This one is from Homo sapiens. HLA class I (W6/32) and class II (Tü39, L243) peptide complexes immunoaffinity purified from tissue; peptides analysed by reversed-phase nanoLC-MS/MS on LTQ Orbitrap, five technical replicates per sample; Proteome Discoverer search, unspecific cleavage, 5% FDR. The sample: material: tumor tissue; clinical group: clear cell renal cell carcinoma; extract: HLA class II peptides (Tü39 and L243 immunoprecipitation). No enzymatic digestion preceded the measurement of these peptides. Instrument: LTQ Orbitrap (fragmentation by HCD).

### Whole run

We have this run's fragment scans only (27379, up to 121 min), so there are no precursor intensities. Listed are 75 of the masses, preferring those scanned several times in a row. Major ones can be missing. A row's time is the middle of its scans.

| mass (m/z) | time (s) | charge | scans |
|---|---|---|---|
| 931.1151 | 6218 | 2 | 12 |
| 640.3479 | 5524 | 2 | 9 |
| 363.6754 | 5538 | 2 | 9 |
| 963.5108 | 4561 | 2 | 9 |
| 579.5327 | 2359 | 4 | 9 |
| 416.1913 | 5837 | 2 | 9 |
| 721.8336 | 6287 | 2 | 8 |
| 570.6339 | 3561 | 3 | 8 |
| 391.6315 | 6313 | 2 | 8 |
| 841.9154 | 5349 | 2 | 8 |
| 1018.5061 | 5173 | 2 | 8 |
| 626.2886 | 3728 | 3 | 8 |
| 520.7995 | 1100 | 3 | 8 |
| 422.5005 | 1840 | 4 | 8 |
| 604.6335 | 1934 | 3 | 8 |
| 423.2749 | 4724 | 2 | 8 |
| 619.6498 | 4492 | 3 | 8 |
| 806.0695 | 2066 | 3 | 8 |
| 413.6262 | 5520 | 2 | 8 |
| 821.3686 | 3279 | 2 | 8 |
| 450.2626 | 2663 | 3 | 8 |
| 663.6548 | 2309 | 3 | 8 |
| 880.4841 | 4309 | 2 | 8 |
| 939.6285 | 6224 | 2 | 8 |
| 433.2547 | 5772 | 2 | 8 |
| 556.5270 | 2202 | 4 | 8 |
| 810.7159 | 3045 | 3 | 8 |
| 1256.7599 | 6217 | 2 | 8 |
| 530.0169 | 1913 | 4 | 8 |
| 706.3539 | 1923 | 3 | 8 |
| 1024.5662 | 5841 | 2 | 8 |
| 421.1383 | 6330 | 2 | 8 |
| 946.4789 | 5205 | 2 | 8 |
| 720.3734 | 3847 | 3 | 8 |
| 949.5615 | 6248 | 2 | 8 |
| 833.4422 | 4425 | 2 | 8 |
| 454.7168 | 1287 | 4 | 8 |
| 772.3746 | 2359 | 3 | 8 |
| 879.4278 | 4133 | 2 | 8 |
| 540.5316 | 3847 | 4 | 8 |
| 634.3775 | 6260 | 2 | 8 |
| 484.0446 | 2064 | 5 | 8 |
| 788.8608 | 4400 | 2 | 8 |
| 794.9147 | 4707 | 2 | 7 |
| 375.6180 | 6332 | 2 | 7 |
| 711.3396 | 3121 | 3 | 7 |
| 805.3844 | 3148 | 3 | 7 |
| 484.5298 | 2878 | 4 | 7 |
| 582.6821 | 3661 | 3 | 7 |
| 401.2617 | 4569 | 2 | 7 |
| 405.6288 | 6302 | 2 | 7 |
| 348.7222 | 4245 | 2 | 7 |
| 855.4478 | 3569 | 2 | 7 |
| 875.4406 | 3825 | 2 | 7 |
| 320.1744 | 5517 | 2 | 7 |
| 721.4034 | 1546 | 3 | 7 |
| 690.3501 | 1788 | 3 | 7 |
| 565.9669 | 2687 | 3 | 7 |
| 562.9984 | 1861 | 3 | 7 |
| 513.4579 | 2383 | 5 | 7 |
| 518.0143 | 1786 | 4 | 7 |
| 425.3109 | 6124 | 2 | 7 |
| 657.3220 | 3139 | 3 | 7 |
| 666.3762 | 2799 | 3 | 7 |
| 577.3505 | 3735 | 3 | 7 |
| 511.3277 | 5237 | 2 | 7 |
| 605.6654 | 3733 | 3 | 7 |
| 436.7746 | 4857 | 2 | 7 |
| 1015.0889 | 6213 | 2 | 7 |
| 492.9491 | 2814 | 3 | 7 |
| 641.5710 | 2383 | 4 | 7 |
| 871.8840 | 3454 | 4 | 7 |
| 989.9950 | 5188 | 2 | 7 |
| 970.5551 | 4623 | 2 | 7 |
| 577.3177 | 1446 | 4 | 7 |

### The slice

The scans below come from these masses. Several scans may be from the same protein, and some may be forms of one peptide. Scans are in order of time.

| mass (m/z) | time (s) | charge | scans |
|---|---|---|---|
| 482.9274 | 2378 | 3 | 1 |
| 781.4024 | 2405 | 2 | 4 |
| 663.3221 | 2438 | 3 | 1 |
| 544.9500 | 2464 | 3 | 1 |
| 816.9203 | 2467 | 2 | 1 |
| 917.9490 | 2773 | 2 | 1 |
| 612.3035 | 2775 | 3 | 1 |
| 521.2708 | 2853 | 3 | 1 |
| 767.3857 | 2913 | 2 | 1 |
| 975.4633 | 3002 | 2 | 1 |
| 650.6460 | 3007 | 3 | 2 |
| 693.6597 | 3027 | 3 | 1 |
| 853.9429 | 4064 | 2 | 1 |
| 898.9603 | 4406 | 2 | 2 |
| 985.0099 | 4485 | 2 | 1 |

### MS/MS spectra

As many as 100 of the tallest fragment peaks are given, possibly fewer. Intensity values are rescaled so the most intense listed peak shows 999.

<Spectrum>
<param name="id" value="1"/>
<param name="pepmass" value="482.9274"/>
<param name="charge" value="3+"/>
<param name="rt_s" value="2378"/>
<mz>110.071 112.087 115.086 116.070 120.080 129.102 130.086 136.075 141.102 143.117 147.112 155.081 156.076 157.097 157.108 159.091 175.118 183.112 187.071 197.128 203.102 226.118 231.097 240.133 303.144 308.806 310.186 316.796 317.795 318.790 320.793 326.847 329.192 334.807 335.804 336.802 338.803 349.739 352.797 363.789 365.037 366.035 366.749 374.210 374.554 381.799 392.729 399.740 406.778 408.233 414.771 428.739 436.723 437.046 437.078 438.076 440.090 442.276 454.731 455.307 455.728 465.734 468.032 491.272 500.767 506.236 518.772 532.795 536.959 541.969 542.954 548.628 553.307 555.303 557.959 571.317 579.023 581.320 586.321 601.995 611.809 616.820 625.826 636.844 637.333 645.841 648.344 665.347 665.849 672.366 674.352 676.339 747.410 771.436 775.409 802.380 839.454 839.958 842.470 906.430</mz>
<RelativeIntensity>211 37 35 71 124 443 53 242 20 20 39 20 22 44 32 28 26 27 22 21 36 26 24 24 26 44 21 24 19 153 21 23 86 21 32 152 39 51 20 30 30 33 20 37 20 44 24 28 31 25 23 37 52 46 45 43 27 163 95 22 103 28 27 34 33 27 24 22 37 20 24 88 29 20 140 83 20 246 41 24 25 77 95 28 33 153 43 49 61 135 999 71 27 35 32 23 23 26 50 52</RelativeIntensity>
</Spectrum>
Candidates, best first:
1) VGEYRAVTELGRP [0.99]
From: HLA class II histocompatibility antigen, DR beta 5 chain (HLA-DRB5, Q30154) (or a close relative)
Fragment ions:
116.070: y(1)
329.192: y(3)
442.276: y(4)
571.317: y(5)
672.366: y(6)
771.436: y(7)
842.470: y(8)
581.320: y(10)(2+)
645.841: y(11)(2+)
674.352: y(12)(2+)
157.097: b(2)
676.339: b(6)
775.409: b(7)
553.307: y(5)-18
491.272: y(9)-17(2+)
637.333: y(11)-17(2+)
665.347: y(12)-18(2+)
129.102: a(2)
648.344: a(6)
747.410: a(7)
187.071: internal GE
203.102: internal TE-28
231.097: internal TE
506.236: internal GEYR
112.087: imm. R-17
136.075: imm. Y
665.849: y(12)-18(2+) isotope

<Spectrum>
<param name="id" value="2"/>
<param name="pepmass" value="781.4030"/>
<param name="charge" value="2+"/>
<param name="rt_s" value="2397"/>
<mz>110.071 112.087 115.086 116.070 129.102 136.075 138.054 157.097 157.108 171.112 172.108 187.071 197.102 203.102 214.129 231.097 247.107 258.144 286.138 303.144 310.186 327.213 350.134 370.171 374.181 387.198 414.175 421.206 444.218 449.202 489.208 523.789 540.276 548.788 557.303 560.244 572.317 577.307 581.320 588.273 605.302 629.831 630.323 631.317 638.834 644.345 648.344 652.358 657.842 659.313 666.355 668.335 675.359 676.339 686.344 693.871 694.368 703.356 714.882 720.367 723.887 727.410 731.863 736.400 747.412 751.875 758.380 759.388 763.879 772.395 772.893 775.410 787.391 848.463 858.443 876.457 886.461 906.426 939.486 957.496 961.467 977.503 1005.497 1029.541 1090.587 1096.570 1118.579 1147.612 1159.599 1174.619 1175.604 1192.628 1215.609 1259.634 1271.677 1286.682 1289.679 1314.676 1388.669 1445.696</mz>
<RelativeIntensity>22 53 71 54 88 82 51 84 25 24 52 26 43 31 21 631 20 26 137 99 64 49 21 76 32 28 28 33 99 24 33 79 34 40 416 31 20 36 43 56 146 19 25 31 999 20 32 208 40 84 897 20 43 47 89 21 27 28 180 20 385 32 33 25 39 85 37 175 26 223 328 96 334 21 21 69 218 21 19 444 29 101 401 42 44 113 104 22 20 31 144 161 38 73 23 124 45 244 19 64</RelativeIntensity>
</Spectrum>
Compared with scan 1, the neutral mass is about 115.03 Da heavier. Recurring here: scan 1's b(2), b(6) and b(7). Moved by the same mass: scan 1's y(1) to 231.097 (y(2) here), y(3) to 444.218 (y(4) here), y(4) to 557.303 (y(5) here), y(5) to 686.344 (y(6) here), y(6) to 787.391 (y(7) here).
Candidates, best first:
1) VGEYRAVTELGRPD [0.99]
From: HLA class II histocompatibility antigen, DR beta 5 chain (HLA-DRB5, Q30154)
Fragment ions:
231.097: y(2)
387.198: y(3)
444.218: y(4)
557.303: y(5)
686.344: y(6)
787.391: y(7)
886.461: y(8)
957.496: y(9)
638.834: y(11)(2+)
703.356: y(12)(2+)
731.863: y(13)(2+)
157.097: b(2)
286.138: b(3)
449.202: b(4)
605.302: b(5)
676.339: b(6)
775.410: b(7)
876.457: b(8)
1005.497: b(9)
1118.579: b(10)
1175.604: b(11)
666.355: b(12)(2+)
714.882: b(13)(2+)
370.171: y(3)-17
540.276: y(5)-17
668.335: y(6)-18
939.486: y(9)-18
1096.570: y(10)-17
548.788: y(10)-17(2+)
1259.634: y(11)-17
629.831: y(11)-18(2+)
630.323: y(11)-17(2+)
1388.669: y(12)-17
1445.696: y(13)-17
588.273: b(5)-17
659.313: b(6)-17
758.380: b(7)-17
858.443: b(8)-18
1314.676: b(12)-17
657.842: b(12)-17(2+)
129.102: a(2)
258.144: a(3)
421.206: a(4)
577.307: a(5)
648.344: a(6)
747.412: a(7)
848.463: a(8)
977.503: a(9)
1090.587: a(10)
1147.612: a(11)
772.395: precursor-18(2+)
772.893: precursor-17(2+)
171.112: internal AV
187.071: internal GE
214.129: internal GR
327.213: internal RAV
350.134: internal GEY
112.087: imm. R-17
136.075: imm. Y

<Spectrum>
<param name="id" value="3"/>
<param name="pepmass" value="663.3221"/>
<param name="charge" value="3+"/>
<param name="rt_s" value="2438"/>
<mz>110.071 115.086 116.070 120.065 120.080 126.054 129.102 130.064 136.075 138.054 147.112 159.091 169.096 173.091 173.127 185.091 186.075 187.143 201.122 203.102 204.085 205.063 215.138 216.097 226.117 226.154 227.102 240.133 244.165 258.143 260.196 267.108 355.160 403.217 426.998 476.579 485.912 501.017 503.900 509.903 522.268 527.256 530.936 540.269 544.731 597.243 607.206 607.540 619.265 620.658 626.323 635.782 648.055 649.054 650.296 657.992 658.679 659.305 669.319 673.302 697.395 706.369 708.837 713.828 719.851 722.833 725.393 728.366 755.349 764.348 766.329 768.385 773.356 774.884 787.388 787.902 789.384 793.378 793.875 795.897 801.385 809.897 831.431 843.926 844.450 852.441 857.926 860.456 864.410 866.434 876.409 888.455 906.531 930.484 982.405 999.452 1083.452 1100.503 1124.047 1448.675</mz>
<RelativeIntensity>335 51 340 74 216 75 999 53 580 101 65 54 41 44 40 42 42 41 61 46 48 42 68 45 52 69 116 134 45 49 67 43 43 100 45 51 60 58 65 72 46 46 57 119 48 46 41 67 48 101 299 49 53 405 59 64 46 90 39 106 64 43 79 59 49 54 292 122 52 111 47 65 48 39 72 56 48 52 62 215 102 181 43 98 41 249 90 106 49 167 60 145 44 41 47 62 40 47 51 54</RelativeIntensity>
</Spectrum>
Candidates, best first:
1) VPRSGEVYTCQVEHPSVT [0.99]
From: HLA class II histocompatibility antigen, DR beta 5 chain (HLA-DRB5, Q30154) (or a close relative)
Fragment ions:
120.065: y(1)
403.217: y(4)
540.269: y(5)
669.319: y(6)
768.385: y(7)
999.452: y(9)
1100.503: y(10)
626.323: b(6)
725.393: b(7)
888.455: b(8)
1448.675: b(13)
793.378: b(14)(2+)
201.122: y(2)-18
522.268: y(5)-18
673.302: y(12)-17(2+)
766.329: y(14)-17(2+)
876.409: b(16)-18(2+)
697.395: a(7)
860.456: a(8)
527.256: internal PRSGE
110.071: imm. H
136.075: imm. Y
793.875: b(14)(2+) isotope
Probably co-isolated: M(ox)REWFSETFQKVKEK [z=3] - y(1) 147.112, b(4) 619.265, y(7) 906.531, b(7) 982.405, b(8) 1083.452

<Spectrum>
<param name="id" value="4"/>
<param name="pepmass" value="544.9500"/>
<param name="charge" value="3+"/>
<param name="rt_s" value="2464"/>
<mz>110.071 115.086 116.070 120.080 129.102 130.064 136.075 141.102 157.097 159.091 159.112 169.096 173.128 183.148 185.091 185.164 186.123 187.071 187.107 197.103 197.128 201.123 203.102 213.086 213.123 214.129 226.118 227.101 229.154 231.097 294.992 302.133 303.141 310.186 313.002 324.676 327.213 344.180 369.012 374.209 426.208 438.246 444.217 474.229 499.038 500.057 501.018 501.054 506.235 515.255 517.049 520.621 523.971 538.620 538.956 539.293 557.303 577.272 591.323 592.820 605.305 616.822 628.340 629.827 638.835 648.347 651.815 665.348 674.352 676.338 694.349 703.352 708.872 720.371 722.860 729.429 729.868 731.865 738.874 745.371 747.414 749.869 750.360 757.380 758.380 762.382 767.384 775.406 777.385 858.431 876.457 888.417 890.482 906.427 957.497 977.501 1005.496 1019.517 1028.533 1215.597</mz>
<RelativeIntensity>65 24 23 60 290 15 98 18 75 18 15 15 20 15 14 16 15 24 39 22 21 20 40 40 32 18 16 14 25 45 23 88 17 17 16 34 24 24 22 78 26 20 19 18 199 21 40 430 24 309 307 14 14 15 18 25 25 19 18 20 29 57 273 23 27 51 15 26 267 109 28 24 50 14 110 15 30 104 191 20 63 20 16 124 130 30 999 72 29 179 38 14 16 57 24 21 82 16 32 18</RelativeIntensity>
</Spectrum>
Against scan 2, this peptide measures about 71.04 Da heavier. The peaks in common include that scan's b(2), b(5), b(6), b(7), b(8) and b(9). Shifted by that mass: scan 2's y(2) to 302.133 (y(3) here), y(4) to 515.255 (y(5) here), y(5) to 628.340 (y(6) here), y(6) to 757.380 (y(7) here), y(7) to 858.431 (y(8) here).
Candidates, best first:
1) VGEYRAVTELGRPDA [0.99]
From: HLA class II histocompatibility antigen, DR beta 5 chain (HLA-DRB5, Q30154)
Fragment ions:
302.133: y(3)
515.255: y(5)
628.340: y(6)
757.380: y(7)
858.431: y(8)
957.497: y(9)
1028.533: y(10)
592.820: y(11)(2+)
674.352: y(12)(2+)
738.874: y(13)(2+)
767.384: y(14)(2+)
157.097: b(2)
605.305: b(5)
676.338: b(6)
775.406: b(7)
876.457: b(8)
1005.496: b(9)
187.071: y(2)-18
665.348: y(12)-18(2+)
729.868: y(13)-18(2+)
758.380: b(7)-17
129.102: a(2)
648.347: a(6)
747.414: a(7)
977.501: a(9)
173.128: internal VT-28
185.091: internal PD-28
201.123: internal VT
203.102: internal TE-28
213.086: internal PD
214.129: internal GR
231.097: internal TE
327.213: internal RAV
344.180: internal TEL
426.208: internal GRPD
506.235: internal GEYR
136.075: imm. Y

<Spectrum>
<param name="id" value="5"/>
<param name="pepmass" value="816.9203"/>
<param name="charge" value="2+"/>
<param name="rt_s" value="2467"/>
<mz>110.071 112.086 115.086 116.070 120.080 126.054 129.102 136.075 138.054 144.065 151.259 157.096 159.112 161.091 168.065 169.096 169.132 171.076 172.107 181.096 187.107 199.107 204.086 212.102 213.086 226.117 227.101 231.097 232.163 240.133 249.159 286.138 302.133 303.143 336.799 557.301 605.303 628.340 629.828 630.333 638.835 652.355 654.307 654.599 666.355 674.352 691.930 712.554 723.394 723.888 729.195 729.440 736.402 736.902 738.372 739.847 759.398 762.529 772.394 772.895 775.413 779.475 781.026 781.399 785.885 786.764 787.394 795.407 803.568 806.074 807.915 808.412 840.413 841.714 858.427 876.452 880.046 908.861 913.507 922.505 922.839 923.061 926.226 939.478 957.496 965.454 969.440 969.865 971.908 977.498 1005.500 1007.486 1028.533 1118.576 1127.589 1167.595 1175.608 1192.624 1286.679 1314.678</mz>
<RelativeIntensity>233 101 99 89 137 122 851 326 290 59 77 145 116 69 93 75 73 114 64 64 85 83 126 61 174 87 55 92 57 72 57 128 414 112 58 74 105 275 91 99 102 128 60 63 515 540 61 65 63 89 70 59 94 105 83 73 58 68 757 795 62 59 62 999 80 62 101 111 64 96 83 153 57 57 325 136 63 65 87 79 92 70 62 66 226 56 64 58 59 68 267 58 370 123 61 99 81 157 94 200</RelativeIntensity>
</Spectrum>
The same neutral mass as scan 4, at another charge and at about the same time. Recurring here: scan 4's b(8), b(9), y(3), y(6), y(8), y(9), y(10) and y(12)(2+).
Candidates, best first:
1) VGEYRAVTELGRPDA [0.99]
From: HLA class II histocompatibility antigen, DR beta 5 chain (HLA-DRB5, Q30154)
Fragment ions:
302.133: y(3)
628.340: y(6)
858.427: y(8)
957.496: y(9)
1028.533: y(10)
674.352: y(12)(2+)
157.096: b(2)
286.138: b(3)
605.303: b(5)
775.413: b(7)
876.452: b(8)
1005.500: b(9)
1118.576: b(10)
1175.608: b(11)
666.355: b(12)(2+)
772.394: b(14)(2+)
840.413: y(8)-18
939.478: y(9)-18
1167.595: y(11)-17
1314.678: b(12)-17
129.102: a(2)
977.498: a(9)
807.915: precursor-18(2+)
808.412: precursor-17(2+)
213.086: internal PD
231.097: internal TE
112.086: imm. R-17
136.075: imm. Y
772.895: b(14)(2+) isotope

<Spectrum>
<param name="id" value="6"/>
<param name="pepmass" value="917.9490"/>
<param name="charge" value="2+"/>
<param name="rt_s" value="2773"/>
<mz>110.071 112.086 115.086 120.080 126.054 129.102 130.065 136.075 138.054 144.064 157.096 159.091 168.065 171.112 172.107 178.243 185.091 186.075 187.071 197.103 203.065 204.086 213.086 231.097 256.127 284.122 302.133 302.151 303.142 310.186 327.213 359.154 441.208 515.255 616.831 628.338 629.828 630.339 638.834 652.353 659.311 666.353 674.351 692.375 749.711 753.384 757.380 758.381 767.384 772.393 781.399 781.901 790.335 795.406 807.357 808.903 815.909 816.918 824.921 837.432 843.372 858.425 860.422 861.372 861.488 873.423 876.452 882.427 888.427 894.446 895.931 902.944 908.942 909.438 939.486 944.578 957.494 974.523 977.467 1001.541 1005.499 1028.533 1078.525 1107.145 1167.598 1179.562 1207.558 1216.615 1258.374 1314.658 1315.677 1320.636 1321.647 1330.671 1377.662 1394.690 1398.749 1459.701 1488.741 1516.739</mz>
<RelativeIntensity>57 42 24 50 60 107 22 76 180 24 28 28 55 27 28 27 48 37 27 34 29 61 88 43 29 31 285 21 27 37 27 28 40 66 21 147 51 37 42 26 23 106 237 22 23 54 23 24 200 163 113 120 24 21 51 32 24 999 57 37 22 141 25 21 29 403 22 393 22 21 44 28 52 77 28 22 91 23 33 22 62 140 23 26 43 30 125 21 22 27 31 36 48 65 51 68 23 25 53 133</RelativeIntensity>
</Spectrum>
Compared with scan 4, the neutral mass is about 202.06 Da heavier. Shared peaks include scan 4's y(5), y(6), y(7), y(8), y(9), y(10) and y(12)(2+). Shifted by that mass: scan 4's b(2) to 359.154 (b(4) here), b(5) to 807.357 (b(7) here), b(7) to 977.467 (b(9) here), b(9) to 1207.558 (b(11) here).
Candidates, best first:
1) SDVGEYRAVTELGRPDA [0.99]
From: HLA class II histocompatibility antigen, DR beta 5 chain (HLA-DRB5, Q30154)
Fragment ions:
515.255: y(5)
628.338: y(6)
757.380: y(7)
858.425: y(8)
957.494: y(9)
1028.533: y(10)
674.351: y(12)(2+)
816.918: y(15)(2+)
203.065: b(2)
302.133: b(3)
359.154: b(4)
807.357: b(7)
977.467: b(9)
1207.558: b(11)
1320.636: b(12)
1377.662: b(13)
767.384: b(14)(2+)
815.909: b(15)(2+)
873.423: b(16)(2+)
187.071: y(2)-18
441.208: y(4)-17
939.486: y(9)-18
1167.598: y(11)-17
1330.671: y(12)-17
1459.701: y(13)-17
284.122: b(3)-18
790.335: b(7)-17
861.372: b(8)-17
1516.739: b(14)-17
758.381: b(14)-18(2+)
1179.562: a(11)
908.942: precursor-18(2+)
909.438: precursor-17(2+)
129.102: internal VG-28
157.096: internal VG
171.112: internal AV
185.091: internal PD-28
213.086: internal PD
231.097: internal TE
327.213: internal RAV
112.086: imm. R-17
136.075: imm. Y
1321.647: b(12) isotope

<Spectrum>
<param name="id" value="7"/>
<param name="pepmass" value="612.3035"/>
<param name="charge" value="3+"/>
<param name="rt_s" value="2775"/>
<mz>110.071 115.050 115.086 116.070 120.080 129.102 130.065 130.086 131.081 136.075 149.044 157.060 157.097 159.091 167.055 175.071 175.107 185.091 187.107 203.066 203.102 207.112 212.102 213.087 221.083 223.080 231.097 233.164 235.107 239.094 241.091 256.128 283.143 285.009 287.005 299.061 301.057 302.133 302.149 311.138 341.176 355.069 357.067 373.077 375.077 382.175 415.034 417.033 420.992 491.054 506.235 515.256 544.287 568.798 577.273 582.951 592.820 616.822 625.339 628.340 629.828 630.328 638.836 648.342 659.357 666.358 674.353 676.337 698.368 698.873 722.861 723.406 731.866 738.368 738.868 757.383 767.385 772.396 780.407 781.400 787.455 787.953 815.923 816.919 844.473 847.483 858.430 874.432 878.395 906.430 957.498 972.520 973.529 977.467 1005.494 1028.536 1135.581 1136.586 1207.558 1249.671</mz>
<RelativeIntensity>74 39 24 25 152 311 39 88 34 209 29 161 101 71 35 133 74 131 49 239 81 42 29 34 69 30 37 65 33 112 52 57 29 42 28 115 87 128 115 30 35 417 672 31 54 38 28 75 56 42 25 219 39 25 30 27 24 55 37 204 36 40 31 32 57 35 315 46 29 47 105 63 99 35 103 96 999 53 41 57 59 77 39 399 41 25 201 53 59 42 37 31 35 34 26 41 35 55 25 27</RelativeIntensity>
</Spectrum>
The same neutral mass as scan 6, in a different charge state and at about the same time. Recurring here: that scan's y(5), y(6), y(7), y(8), y(9), y(10), y(12)(2+) and y(15)(2+).
Candidates, best first:
1) SDVGEYRAVTELGRPDA [0.99]
From: HLA class II histocompatibility antigen, DR beta 5 chain (HLA-DRB5, Q30154)
Fragment ions:
515.256: y(5)
628.340: y(6)
757.383: y(7)
858.430: y(8)
957.498: y(9)
1028.536: y(10)
592.820: y(11)(2+)
674.353: y(12)(2+)
738.868: y(13)(2+)
816.919: y(15)(2+)
874.432: y(16)(2+)
203.066: b(2)
302.133: b(3)
878.395: b(8)
977.467: b(9)
1207.558: b(11)
767.385: b(14)(2+)
175.071: a(2)
506.235: internal GEYR
136.075: imm. Y

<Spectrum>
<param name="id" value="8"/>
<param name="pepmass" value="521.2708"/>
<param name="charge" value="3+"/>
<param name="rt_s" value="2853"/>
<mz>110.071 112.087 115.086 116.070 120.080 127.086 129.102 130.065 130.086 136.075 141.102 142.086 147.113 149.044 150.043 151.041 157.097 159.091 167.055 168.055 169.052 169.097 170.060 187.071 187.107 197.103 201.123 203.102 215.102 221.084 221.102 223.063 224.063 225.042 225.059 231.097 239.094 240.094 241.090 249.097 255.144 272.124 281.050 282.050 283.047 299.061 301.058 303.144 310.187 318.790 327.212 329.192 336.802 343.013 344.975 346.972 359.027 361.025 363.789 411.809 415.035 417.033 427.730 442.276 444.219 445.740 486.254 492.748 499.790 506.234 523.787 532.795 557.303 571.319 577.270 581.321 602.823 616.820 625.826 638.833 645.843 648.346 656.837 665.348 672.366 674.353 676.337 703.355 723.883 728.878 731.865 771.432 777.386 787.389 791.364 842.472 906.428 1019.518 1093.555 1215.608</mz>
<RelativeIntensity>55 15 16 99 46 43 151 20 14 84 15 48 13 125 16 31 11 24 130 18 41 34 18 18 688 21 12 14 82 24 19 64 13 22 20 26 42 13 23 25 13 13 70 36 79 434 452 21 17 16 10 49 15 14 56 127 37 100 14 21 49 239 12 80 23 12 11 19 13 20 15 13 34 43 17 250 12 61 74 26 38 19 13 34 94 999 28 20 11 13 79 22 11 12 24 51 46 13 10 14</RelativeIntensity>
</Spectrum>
Relative to scan 1, the neutral mass is about 115.03 Da heavier. The peaks in common include that scan's y(4), y(5), y(6), y(7), y(8), y(10)(2+), y(11)(2+) and y(12)(2+). Shifted by that mass: scan 1's b(2) to 272.124 (b(3) here), b(6) to 791.364 (b(7) here).
Candidates, best first:
1) DVGEYRAVTELGRP [0.99]
From: HLA class II histocompatibility antigen, DR beta 5 chain (HLA-DRB5, Q30154) (or a close relative)
Fragment ions:
116.070: y(1)
329.192: y(3)
442.276: y(4)
571.319: y(5)
672.366: y(6)
771.432: y(7)
842.472: y(8)
499.790: y(9)(2+)
581.321: y(10)(2+)
645.843: y(11)(2+)
674.353: y(12)(2+)
215.102: b(2)
272.124: b(3)
791.364: b(7)
255.144: y(2)-17
665.348: y(12)-18(2+)
1215.608: b(11)-18
187.107: a(2)
129.102: internal VG-28
157.097: internal VG
187.071: internal GE
201.123: internal VT
203.102: internal TE-28
231.097: internal TE
327.212: internal RAV
506.234: internal GEYR
112.087: imm. R-17
136.075: imm. Y

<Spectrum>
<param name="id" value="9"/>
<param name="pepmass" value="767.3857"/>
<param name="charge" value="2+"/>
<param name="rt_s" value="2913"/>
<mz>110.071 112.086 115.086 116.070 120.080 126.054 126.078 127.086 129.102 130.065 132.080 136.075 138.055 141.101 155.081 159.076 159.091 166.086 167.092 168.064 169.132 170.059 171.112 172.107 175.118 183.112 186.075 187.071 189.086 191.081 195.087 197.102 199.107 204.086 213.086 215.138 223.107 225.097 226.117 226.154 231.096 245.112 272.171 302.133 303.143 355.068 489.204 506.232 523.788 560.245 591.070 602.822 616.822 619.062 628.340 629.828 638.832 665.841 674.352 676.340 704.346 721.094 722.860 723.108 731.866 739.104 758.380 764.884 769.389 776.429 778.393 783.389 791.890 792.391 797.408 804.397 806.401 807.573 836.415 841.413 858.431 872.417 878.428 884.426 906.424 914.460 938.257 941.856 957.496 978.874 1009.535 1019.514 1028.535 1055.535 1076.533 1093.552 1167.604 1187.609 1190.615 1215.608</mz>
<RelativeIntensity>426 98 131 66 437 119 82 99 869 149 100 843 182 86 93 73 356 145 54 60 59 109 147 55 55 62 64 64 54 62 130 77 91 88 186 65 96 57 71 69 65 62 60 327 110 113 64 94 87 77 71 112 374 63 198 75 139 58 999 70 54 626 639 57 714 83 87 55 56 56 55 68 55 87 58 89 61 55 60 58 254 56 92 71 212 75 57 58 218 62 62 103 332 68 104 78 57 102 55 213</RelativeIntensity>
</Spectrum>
Relative to scan 5, this peptide measures about 99.07 Da lighter. Shared peaks include scan 5's y(3), y(6), y(8), y(9), y(10) and y(12)(2+). Moved by the same mass: scan 5's b(3) to 187.071 (b(2) here), b(5) to 506.232 (b(4) here), b(7) to 676.340 (b(6) here), b(9) to 906.424 (b(8) here), b(10) to 1019.514 (b(9) here).
Candidates, best first:
1) GEYRAVTELGRPDA [0.99]
From: HLA class II histocompatibility antigen, DR beta 5 chain (HLA-DRB5, Q30154)
Fragment ions:
302.133: y(3)
628.340: y(6)
858.431: y(8)
957.496: y(9)
1028.535: y(10)
674.352: y(12)(2+)
187.071: b(2)
506.232: b(4)
676.340: b(6)
906.424: b(8)
1019.514: b(9)
1076.533: b(10)
616.822: b(11)(2+)
722.860: b(13)(2+)
1167.604: y(11)-17
665.841: y(12)-17(2+)
489.204: b(4)-17
560.245: b(5)-17
1215.608: b(11)-17
159.076: a(2)
878.428: a(8)
758.380: precursor-18(2+)
112.086: imm. R-17
136.075: imm. Y

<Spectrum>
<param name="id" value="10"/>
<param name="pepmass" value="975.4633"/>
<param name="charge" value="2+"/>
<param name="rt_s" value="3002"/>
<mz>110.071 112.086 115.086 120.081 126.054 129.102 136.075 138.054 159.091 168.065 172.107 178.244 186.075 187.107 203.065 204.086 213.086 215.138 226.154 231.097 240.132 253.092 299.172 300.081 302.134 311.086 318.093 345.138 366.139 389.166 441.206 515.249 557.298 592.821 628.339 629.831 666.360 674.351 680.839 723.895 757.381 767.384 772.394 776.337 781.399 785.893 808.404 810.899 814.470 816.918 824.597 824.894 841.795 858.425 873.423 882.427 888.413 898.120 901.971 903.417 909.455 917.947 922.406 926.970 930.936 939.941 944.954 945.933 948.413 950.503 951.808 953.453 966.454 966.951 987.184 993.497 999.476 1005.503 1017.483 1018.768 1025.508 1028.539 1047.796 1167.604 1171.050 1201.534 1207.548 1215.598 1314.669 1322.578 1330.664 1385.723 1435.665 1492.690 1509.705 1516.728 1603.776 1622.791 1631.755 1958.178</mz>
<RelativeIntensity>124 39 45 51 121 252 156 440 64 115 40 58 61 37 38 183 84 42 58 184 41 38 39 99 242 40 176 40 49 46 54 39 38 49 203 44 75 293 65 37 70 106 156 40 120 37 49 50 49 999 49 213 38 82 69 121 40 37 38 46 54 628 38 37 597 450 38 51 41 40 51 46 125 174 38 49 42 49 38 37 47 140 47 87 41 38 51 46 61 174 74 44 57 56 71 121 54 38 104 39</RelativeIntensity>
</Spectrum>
Compared with scan 7, this peptide measures about 115.02 Da heavier. Recurring here: scan 7's y(6), y(7), y(8), y(10), y(11)(2+), y(12)(2+) and y(15)(2+). Shifted by that mass, divided by the ion's charge: scan 7's b(2) to 318.093 (b(3) here), b(11) to 1322.578 (b(12) here), b(14)(2+) to 824.894 (b(15)(2+) here).
Candidates, best first:
1) DSDVGEYRAVTELGRPDA [0.99]
From: HLA class II histocompatibility antigen, DR beta 5 chain (HLA-DRB5, Q30154)
Fragment ions:
302.134: y(3)
628.339: y(6)
757.381: y(7)
858.425: y(8)
1028.539: y(10)
592.821: y(11)(2+)
674.351: y(12)(2+)
767.384: y(14)(2+)
816.918: y(15)(2+)
917.947: y(17)(2+)
203.065: b(2)
318.093: b(3)
1322.578: b(12)
1435.665: b(13)
1492.690: b(14)
824.894: b(15)(2+)
873.423: b(16)(2+)
930.936: b(17)(2+)
441.206: y(4)-17
1167.604: y(11)-17
1330.664: y(12)-17
1516.728: y(14)-17
808.404: y(15)-17(2+)
300.081: b(3)-18
1631.755: b(15)-17
966.454: precursor-18(2+)
966.951: precursor-17(2+)
213.086: internal PD
231.097: internal TE
112.086: imm. R-17
136.075: imm. Y

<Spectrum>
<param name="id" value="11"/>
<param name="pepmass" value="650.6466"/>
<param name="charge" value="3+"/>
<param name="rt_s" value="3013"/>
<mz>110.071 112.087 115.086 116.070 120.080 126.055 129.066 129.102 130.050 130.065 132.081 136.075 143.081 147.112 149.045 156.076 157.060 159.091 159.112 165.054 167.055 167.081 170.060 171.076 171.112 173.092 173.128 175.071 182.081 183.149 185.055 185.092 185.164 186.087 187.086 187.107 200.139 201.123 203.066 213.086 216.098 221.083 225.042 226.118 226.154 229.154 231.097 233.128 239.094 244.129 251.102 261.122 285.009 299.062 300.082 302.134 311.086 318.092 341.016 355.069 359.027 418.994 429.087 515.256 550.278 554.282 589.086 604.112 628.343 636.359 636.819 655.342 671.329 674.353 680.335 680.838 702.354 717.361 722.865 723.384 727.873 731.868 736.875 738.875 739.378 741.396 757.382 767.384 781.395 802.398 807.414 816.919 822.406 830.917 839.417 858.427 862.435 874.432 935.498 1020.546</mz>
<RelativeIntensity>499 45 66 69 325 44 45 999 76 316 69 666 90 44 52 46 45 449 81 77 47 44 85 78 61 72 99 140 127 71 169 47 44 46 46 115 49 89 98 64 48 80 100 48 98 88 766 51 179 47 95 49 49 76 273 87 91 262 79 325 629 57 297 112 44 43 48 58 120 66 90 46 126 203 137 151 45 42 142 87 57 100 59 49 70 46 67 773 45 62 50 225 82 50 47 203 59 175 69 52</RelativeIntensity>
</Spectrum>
Same neutral mass as scan 10, in a different charge state and at about the same time. Shared peaks include scan 10's b(3), y(3), y(6), y(7), y(8), y(12)(2+), y(14)(2+) and y(15)(2+).
Candidates, best first:
1) DSDVGEYRAVTELGRPDA [0.99]
From: HLA class II histocompatibility antigen, DR beta 5 chain (HLA-DRB5, Q30154)
Fragment ions:
302.134: y(3)
515.256: y(5)
628.343: y(6)
757.382: y(7)
858.427: y(8)
674.353: y(12)(2+)
738.875: y(13)(2+)
767.384: y(14)(2+)
816.919: y(15)(2+)
874.432: y(16)(2+)
203.066: b(2)
318.092: b(3)
739.378: y(7)-18
185.055: b(2)-18
300.082: b(3)-18
175.071: a(2)
112.087: imm. R-17
136.075: imm. Y

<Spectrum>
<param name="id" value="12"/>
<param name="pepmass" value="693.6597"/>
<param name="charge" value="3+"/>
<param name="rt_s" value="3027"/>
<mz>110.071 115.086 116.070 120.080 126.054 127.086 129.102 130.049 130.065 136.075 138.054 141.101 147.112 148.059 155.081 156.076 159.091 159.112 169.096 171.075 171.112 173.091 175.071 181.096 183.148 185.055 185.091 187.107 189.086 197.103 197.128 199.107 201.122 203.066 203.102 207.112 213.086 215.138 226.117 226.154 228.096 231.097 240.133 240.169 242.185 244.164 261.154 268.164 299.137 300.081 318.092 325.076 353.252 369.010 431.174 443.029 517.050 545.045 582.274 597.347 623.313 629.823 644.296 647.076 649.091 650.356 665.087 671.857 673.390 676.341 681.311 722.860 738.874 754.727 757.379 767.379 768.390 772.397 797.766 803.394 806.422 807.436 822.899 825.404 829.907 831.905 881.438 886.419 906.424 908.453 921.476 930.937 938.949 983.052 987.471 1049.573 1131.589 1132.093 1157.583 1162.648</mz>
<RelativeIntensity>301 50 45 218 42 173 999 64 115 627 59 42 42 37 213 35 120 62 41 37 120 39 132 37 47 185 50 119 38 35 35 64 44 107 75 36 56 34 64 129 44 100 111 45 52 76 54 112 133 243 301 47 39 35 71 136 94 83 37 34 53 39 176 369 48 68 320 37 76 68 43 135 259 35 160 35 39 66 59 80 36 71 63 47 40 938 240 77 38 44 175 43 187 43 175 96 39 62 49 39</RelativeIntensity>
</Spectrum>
Relative to scan 11, this peptide measures about 129.04 Da heavier. Recurring here: scan 11's b(2) and b(3). Shifted by that mass: that scan's y(3) to 431.174 (y(4) here), y(5) to 644.296 (y(6) here), y(6) to 757.379 (y(7) here), y(7) to 886.419 (y(8) here), y(8) to 987.471 (y(9) here).
Candidates, best first:
1) DSDVGEYRAVTELGRPDAE [0.99]
From: HLA class II histocompatibility antigen, DR beta 5 chain (HLA-DRB5, Q30154)
Fragment ions:
148.059: y(1)
431.174: y(4)
644.296: y(6)
757.379: y(7)
886.419: y(8)
987.471: y(9)
1157.583: y(11)
738.874: y(13)(2+)
803.394: y(14)(2+)
831.905: y(15)(2+)
881.438: y(16)(2+)
938.949: y(17)(2+)
203.066: b(2)
318.092: b(3)
930.937: b(17)(2+)
130.049: y(1)-18
822.899: y(15)-18(2+)
185.055: b(2)-18
300.081: b(3)-18
175.071: a(2)
136.075: imm. Y

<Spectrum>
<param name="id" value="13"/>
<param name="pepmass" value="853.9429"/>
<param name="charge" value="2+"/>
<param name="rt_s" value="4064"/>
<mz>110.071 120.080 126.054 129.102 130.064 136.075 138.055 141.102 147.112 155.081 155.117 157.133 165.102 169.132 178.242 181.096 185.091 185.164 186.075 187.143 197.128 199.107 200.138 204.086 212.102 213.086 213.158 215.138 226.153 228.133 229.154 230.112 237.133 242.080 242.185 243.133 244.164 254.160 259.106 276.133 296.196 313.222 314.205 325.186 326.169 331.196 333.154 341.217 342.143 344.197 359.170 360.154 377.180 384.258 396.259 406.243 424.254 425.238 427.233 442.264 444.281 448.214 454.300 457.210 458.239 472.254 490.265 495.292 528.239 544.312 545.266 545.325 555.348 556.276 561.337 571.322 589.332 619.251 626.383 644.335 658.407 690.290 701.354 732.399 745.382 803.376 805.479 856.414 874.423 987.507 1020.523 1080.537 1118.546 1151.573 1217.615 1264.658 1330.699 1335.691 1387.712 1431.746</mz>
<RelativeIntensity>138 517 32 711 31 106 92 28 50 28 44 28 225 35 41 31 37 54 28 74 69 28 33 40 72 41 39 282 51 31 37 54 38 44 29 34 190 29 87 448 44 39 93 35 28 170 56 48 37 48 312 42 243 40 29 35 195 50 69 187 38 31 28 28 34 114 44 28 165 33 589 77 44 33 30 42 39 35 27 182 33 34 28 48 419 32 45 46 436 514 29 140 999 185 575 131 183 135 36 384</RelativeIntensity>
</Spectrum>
Candidates, best first:
1) FQTLVMLETVPRSGE [0.99]
From: HLA class II histocompatibility antigen, DR beta 5 chain (HLA-DRB5, Q30154) (or a close relative)
Fragment ions:
448.214: y(4)
545.266: y(5)
644.335: y(6)
745.382: y(7)
874.423: y(8)
987.507: y(9)
1118.546: y(10)
1217.615: y(11)
1330.699: y(12)
1431.746: y(13)
276.133: b(2)
377.180: b(3)
490.265: b(4)
589.332: b(5)
528.239: y(5)-17
856.414: y(8)-18
259.106: b(2)-17
359.170: b(3)-18
360.154: b(3)-17
472.254: b(4)-18
571.322: b(5)-18
561.337: a(5)
169.132: internal VP-28
185.164: internal LV-28
187.143: internal TL-28
197.128: internal VP
212.102: internal QT-18
213.158: internal LV
215.138: internal TL
230.112: internal QT
243.133: internal LE
254.160: internal PR
296.196: internal TLV-18
314.205: internal TLV
344.197: internal LVM
442.264: internal QTLV
120.080: imm. F

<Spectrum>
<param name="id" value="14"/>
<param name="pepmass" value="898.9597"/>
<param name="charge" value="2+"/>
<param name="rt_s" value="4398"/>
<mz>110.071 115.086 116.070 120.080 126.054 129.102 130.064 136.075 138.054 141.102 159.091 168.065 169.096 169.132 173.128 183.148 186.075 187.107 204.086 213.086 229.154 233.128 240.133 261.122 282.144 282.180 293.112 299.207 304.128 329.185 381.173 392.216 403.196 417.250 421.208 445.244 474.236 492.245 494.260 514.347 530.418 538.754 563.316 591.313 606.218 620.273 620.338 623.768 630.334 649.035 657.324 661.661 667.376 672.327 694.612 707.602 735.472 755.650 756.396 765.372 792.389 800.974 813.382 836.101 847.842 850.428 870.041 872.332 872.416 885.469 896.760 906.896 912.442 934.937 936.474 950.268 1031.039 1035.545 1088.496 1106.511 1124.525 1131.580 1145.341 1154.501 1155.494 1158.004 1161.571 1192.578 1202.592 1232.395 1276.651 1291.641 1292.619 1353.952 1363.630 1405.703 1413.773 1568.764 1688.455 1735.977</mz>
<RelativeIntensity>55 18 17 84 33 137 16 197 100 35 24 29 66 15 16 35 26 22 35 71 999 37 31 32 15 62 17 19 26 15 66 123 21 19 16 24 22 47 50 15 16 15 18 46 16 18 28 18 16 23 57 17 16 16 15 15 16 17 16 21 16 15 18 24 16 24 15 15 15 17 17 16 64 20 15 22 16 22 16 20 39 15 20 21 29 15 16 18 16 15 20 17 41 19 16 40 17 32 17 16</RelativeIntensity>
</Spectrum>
Candidates, best first:
1) YEKAVSSFPDPALYPL [0.99]
From: Vascular endothelial growth factor receptor 1 (FLT1, P17948)
Fragment ions:
229.154: y(2)
392.216: y(3)
885.469: y(8)
293.112: b(2)
421.208: b(3)
492.245: b(4)
591.313: b(5)
765.372: b(7)
912.442: b(8)
1124.525: b(10)
1292.619: b(12)
1405.703: b(13)
1568.764: b(14)
403.196: b(3)-18
474.236: b(4)-18
1106.511: b(10)-18
563.316: a(5)
141.102: internal PA-28
169.096: internal PA
187.107: internal VS
213.086: internal PD
233.128: internal YP-28
261.122: internal YP
282.180: internal PAL
299.207: internal KAV
381.173: internal PDPA
445.244: internal PALY
494.260: internal PDPAL
657.324: internal PDPALY
120.080: imm. F
136.075: imm. Y

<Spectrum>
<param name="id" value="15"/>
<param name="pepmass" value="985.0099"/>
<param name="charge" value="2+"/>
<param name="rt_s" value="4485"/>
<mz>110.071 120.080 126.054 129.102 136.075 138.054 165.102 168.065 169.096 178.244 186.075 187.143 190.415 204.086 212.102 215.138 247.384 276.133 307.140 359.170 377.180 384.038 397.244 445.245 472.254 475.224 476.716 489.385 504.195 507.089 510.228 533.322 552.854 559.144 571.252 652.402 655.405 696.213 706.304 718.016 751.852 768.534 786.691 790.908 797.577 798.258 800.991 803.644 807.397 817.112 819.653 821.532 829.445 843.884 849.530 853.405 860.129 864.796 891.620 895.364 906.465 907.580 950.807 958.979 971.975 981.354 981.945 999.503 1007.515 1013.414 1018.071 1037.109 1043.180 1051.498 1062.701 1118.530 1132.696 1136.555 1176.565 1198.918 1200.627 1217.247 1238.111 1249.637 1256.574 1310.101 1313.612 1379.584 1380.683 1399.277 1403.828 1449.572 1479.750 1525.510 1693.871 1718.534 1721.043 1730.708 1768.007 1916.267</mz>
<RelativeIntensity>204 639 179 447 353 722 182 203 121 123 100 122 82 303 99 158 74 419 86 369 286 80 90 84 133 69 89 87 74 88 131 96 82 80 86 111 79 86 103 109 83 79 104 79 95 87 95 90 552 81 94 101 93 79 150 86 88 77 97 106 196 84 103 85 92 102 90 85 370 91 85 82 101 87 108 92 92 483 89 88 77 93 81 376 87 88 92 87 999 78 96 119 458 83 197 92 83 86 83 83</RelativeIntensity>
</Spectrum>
Against scan 13, the neutral mass is about 262.13 Da heavier. The peaks in common include scan 13's b(2) and b(3). Shifted by that mass: that scan's y(5) to 807.397 (y(7) here), y(6) to 906.465 (y(8) here), y(7) to 1007.515 (y(9) here), y(8) to 1136.555 (y(10) here), y(9) to 1249.637 (y(11) here).
Candidates, best first:
1) FQTLVMLETVPRSGEVY [0.99]
From: HLA class II histocompatibility antigen, DR beta 5 chain (HLA-DRB5, Q30154) (or a close relative)
Fragment ions:
807.397: y(7)
906.465: y(8)
1007.515: y(9)
1136.555: y(10)
1249.637: y(11)
1380.683: y(12)
1479.750: y(13)
1693.871: y(15)
276.133: b(2)
377.180: b(3)
359.170: b(3)-18
472.254: b(4)-18
445.245: internal TLVM
475.224: internal MLET
120.080: imm. F
136.075: imm. Y

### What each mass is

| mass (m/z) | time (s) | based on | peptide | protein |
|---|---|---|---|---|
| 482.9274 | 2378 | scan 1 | VGEYRAVTELGRP | HLA-DRB5 (or a close relative) |
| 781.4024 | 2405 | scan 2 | VGEYRAVTELGRPD | HLA-DRB5 |
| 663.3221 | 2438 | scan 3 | VPRSGEVYTCQVEHPSVT | HLA-DRB5 (or a close relative) |
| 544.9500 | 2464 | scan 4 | VGEYRAVTELGRPDA | HLA-DRB5 |
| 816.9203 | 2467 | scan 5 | VGEYRAVTELGRPDA | HLA-DRB5 |
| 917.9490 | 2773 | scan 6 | SDVGEYRAVTELGRPDA | HLA-DRB5 |
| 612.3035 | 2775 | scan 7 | SDVGEYRAVTELGRPDA | HLA-DRB5 |
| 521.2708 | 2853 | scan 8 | DVGEYRAVTELGRP | HLA-DRB5 (or a close relative) |
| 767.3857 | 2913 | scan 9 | GEYRAVTELGRPDA | HLA-DRB5 |
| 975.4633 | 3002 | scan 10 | DSDVGEYRAVTELGRPDA | HLA-DRB5 |
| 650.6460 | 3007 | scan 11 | DSDVGEYRAVTELGRPDA | HLA-DRB5 |
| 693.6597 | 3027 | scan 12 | DSDVGEYRAVTELGRPDAE | HLA-DRB5 |
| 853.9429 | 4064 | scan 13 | FQTLVMLETVPRSGE | HLA-DRB5 (or a close relative) |
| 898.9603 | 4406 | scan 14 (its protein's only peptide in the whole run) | YEKAVSSFPDPALYPL | FLT1 (rests on one peptide) |
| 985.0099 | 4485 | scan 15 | FQTLVMLETVPRSGEVY | HLA-DRB5 (or a close relative) |

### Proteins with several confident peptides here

- Scans 1, 2, 3, 4, 5, 6, 7, 8, 9, 10, 11, 12, 13 and 15: 11 peptides of HLA class II histocompatibility antigen, DR beta 5 chain (HLA-DRB5, Q30154). These scans cover residues 70-88 and 184-210 of its 266 residues. 5 of the peptides could also come from a close relative.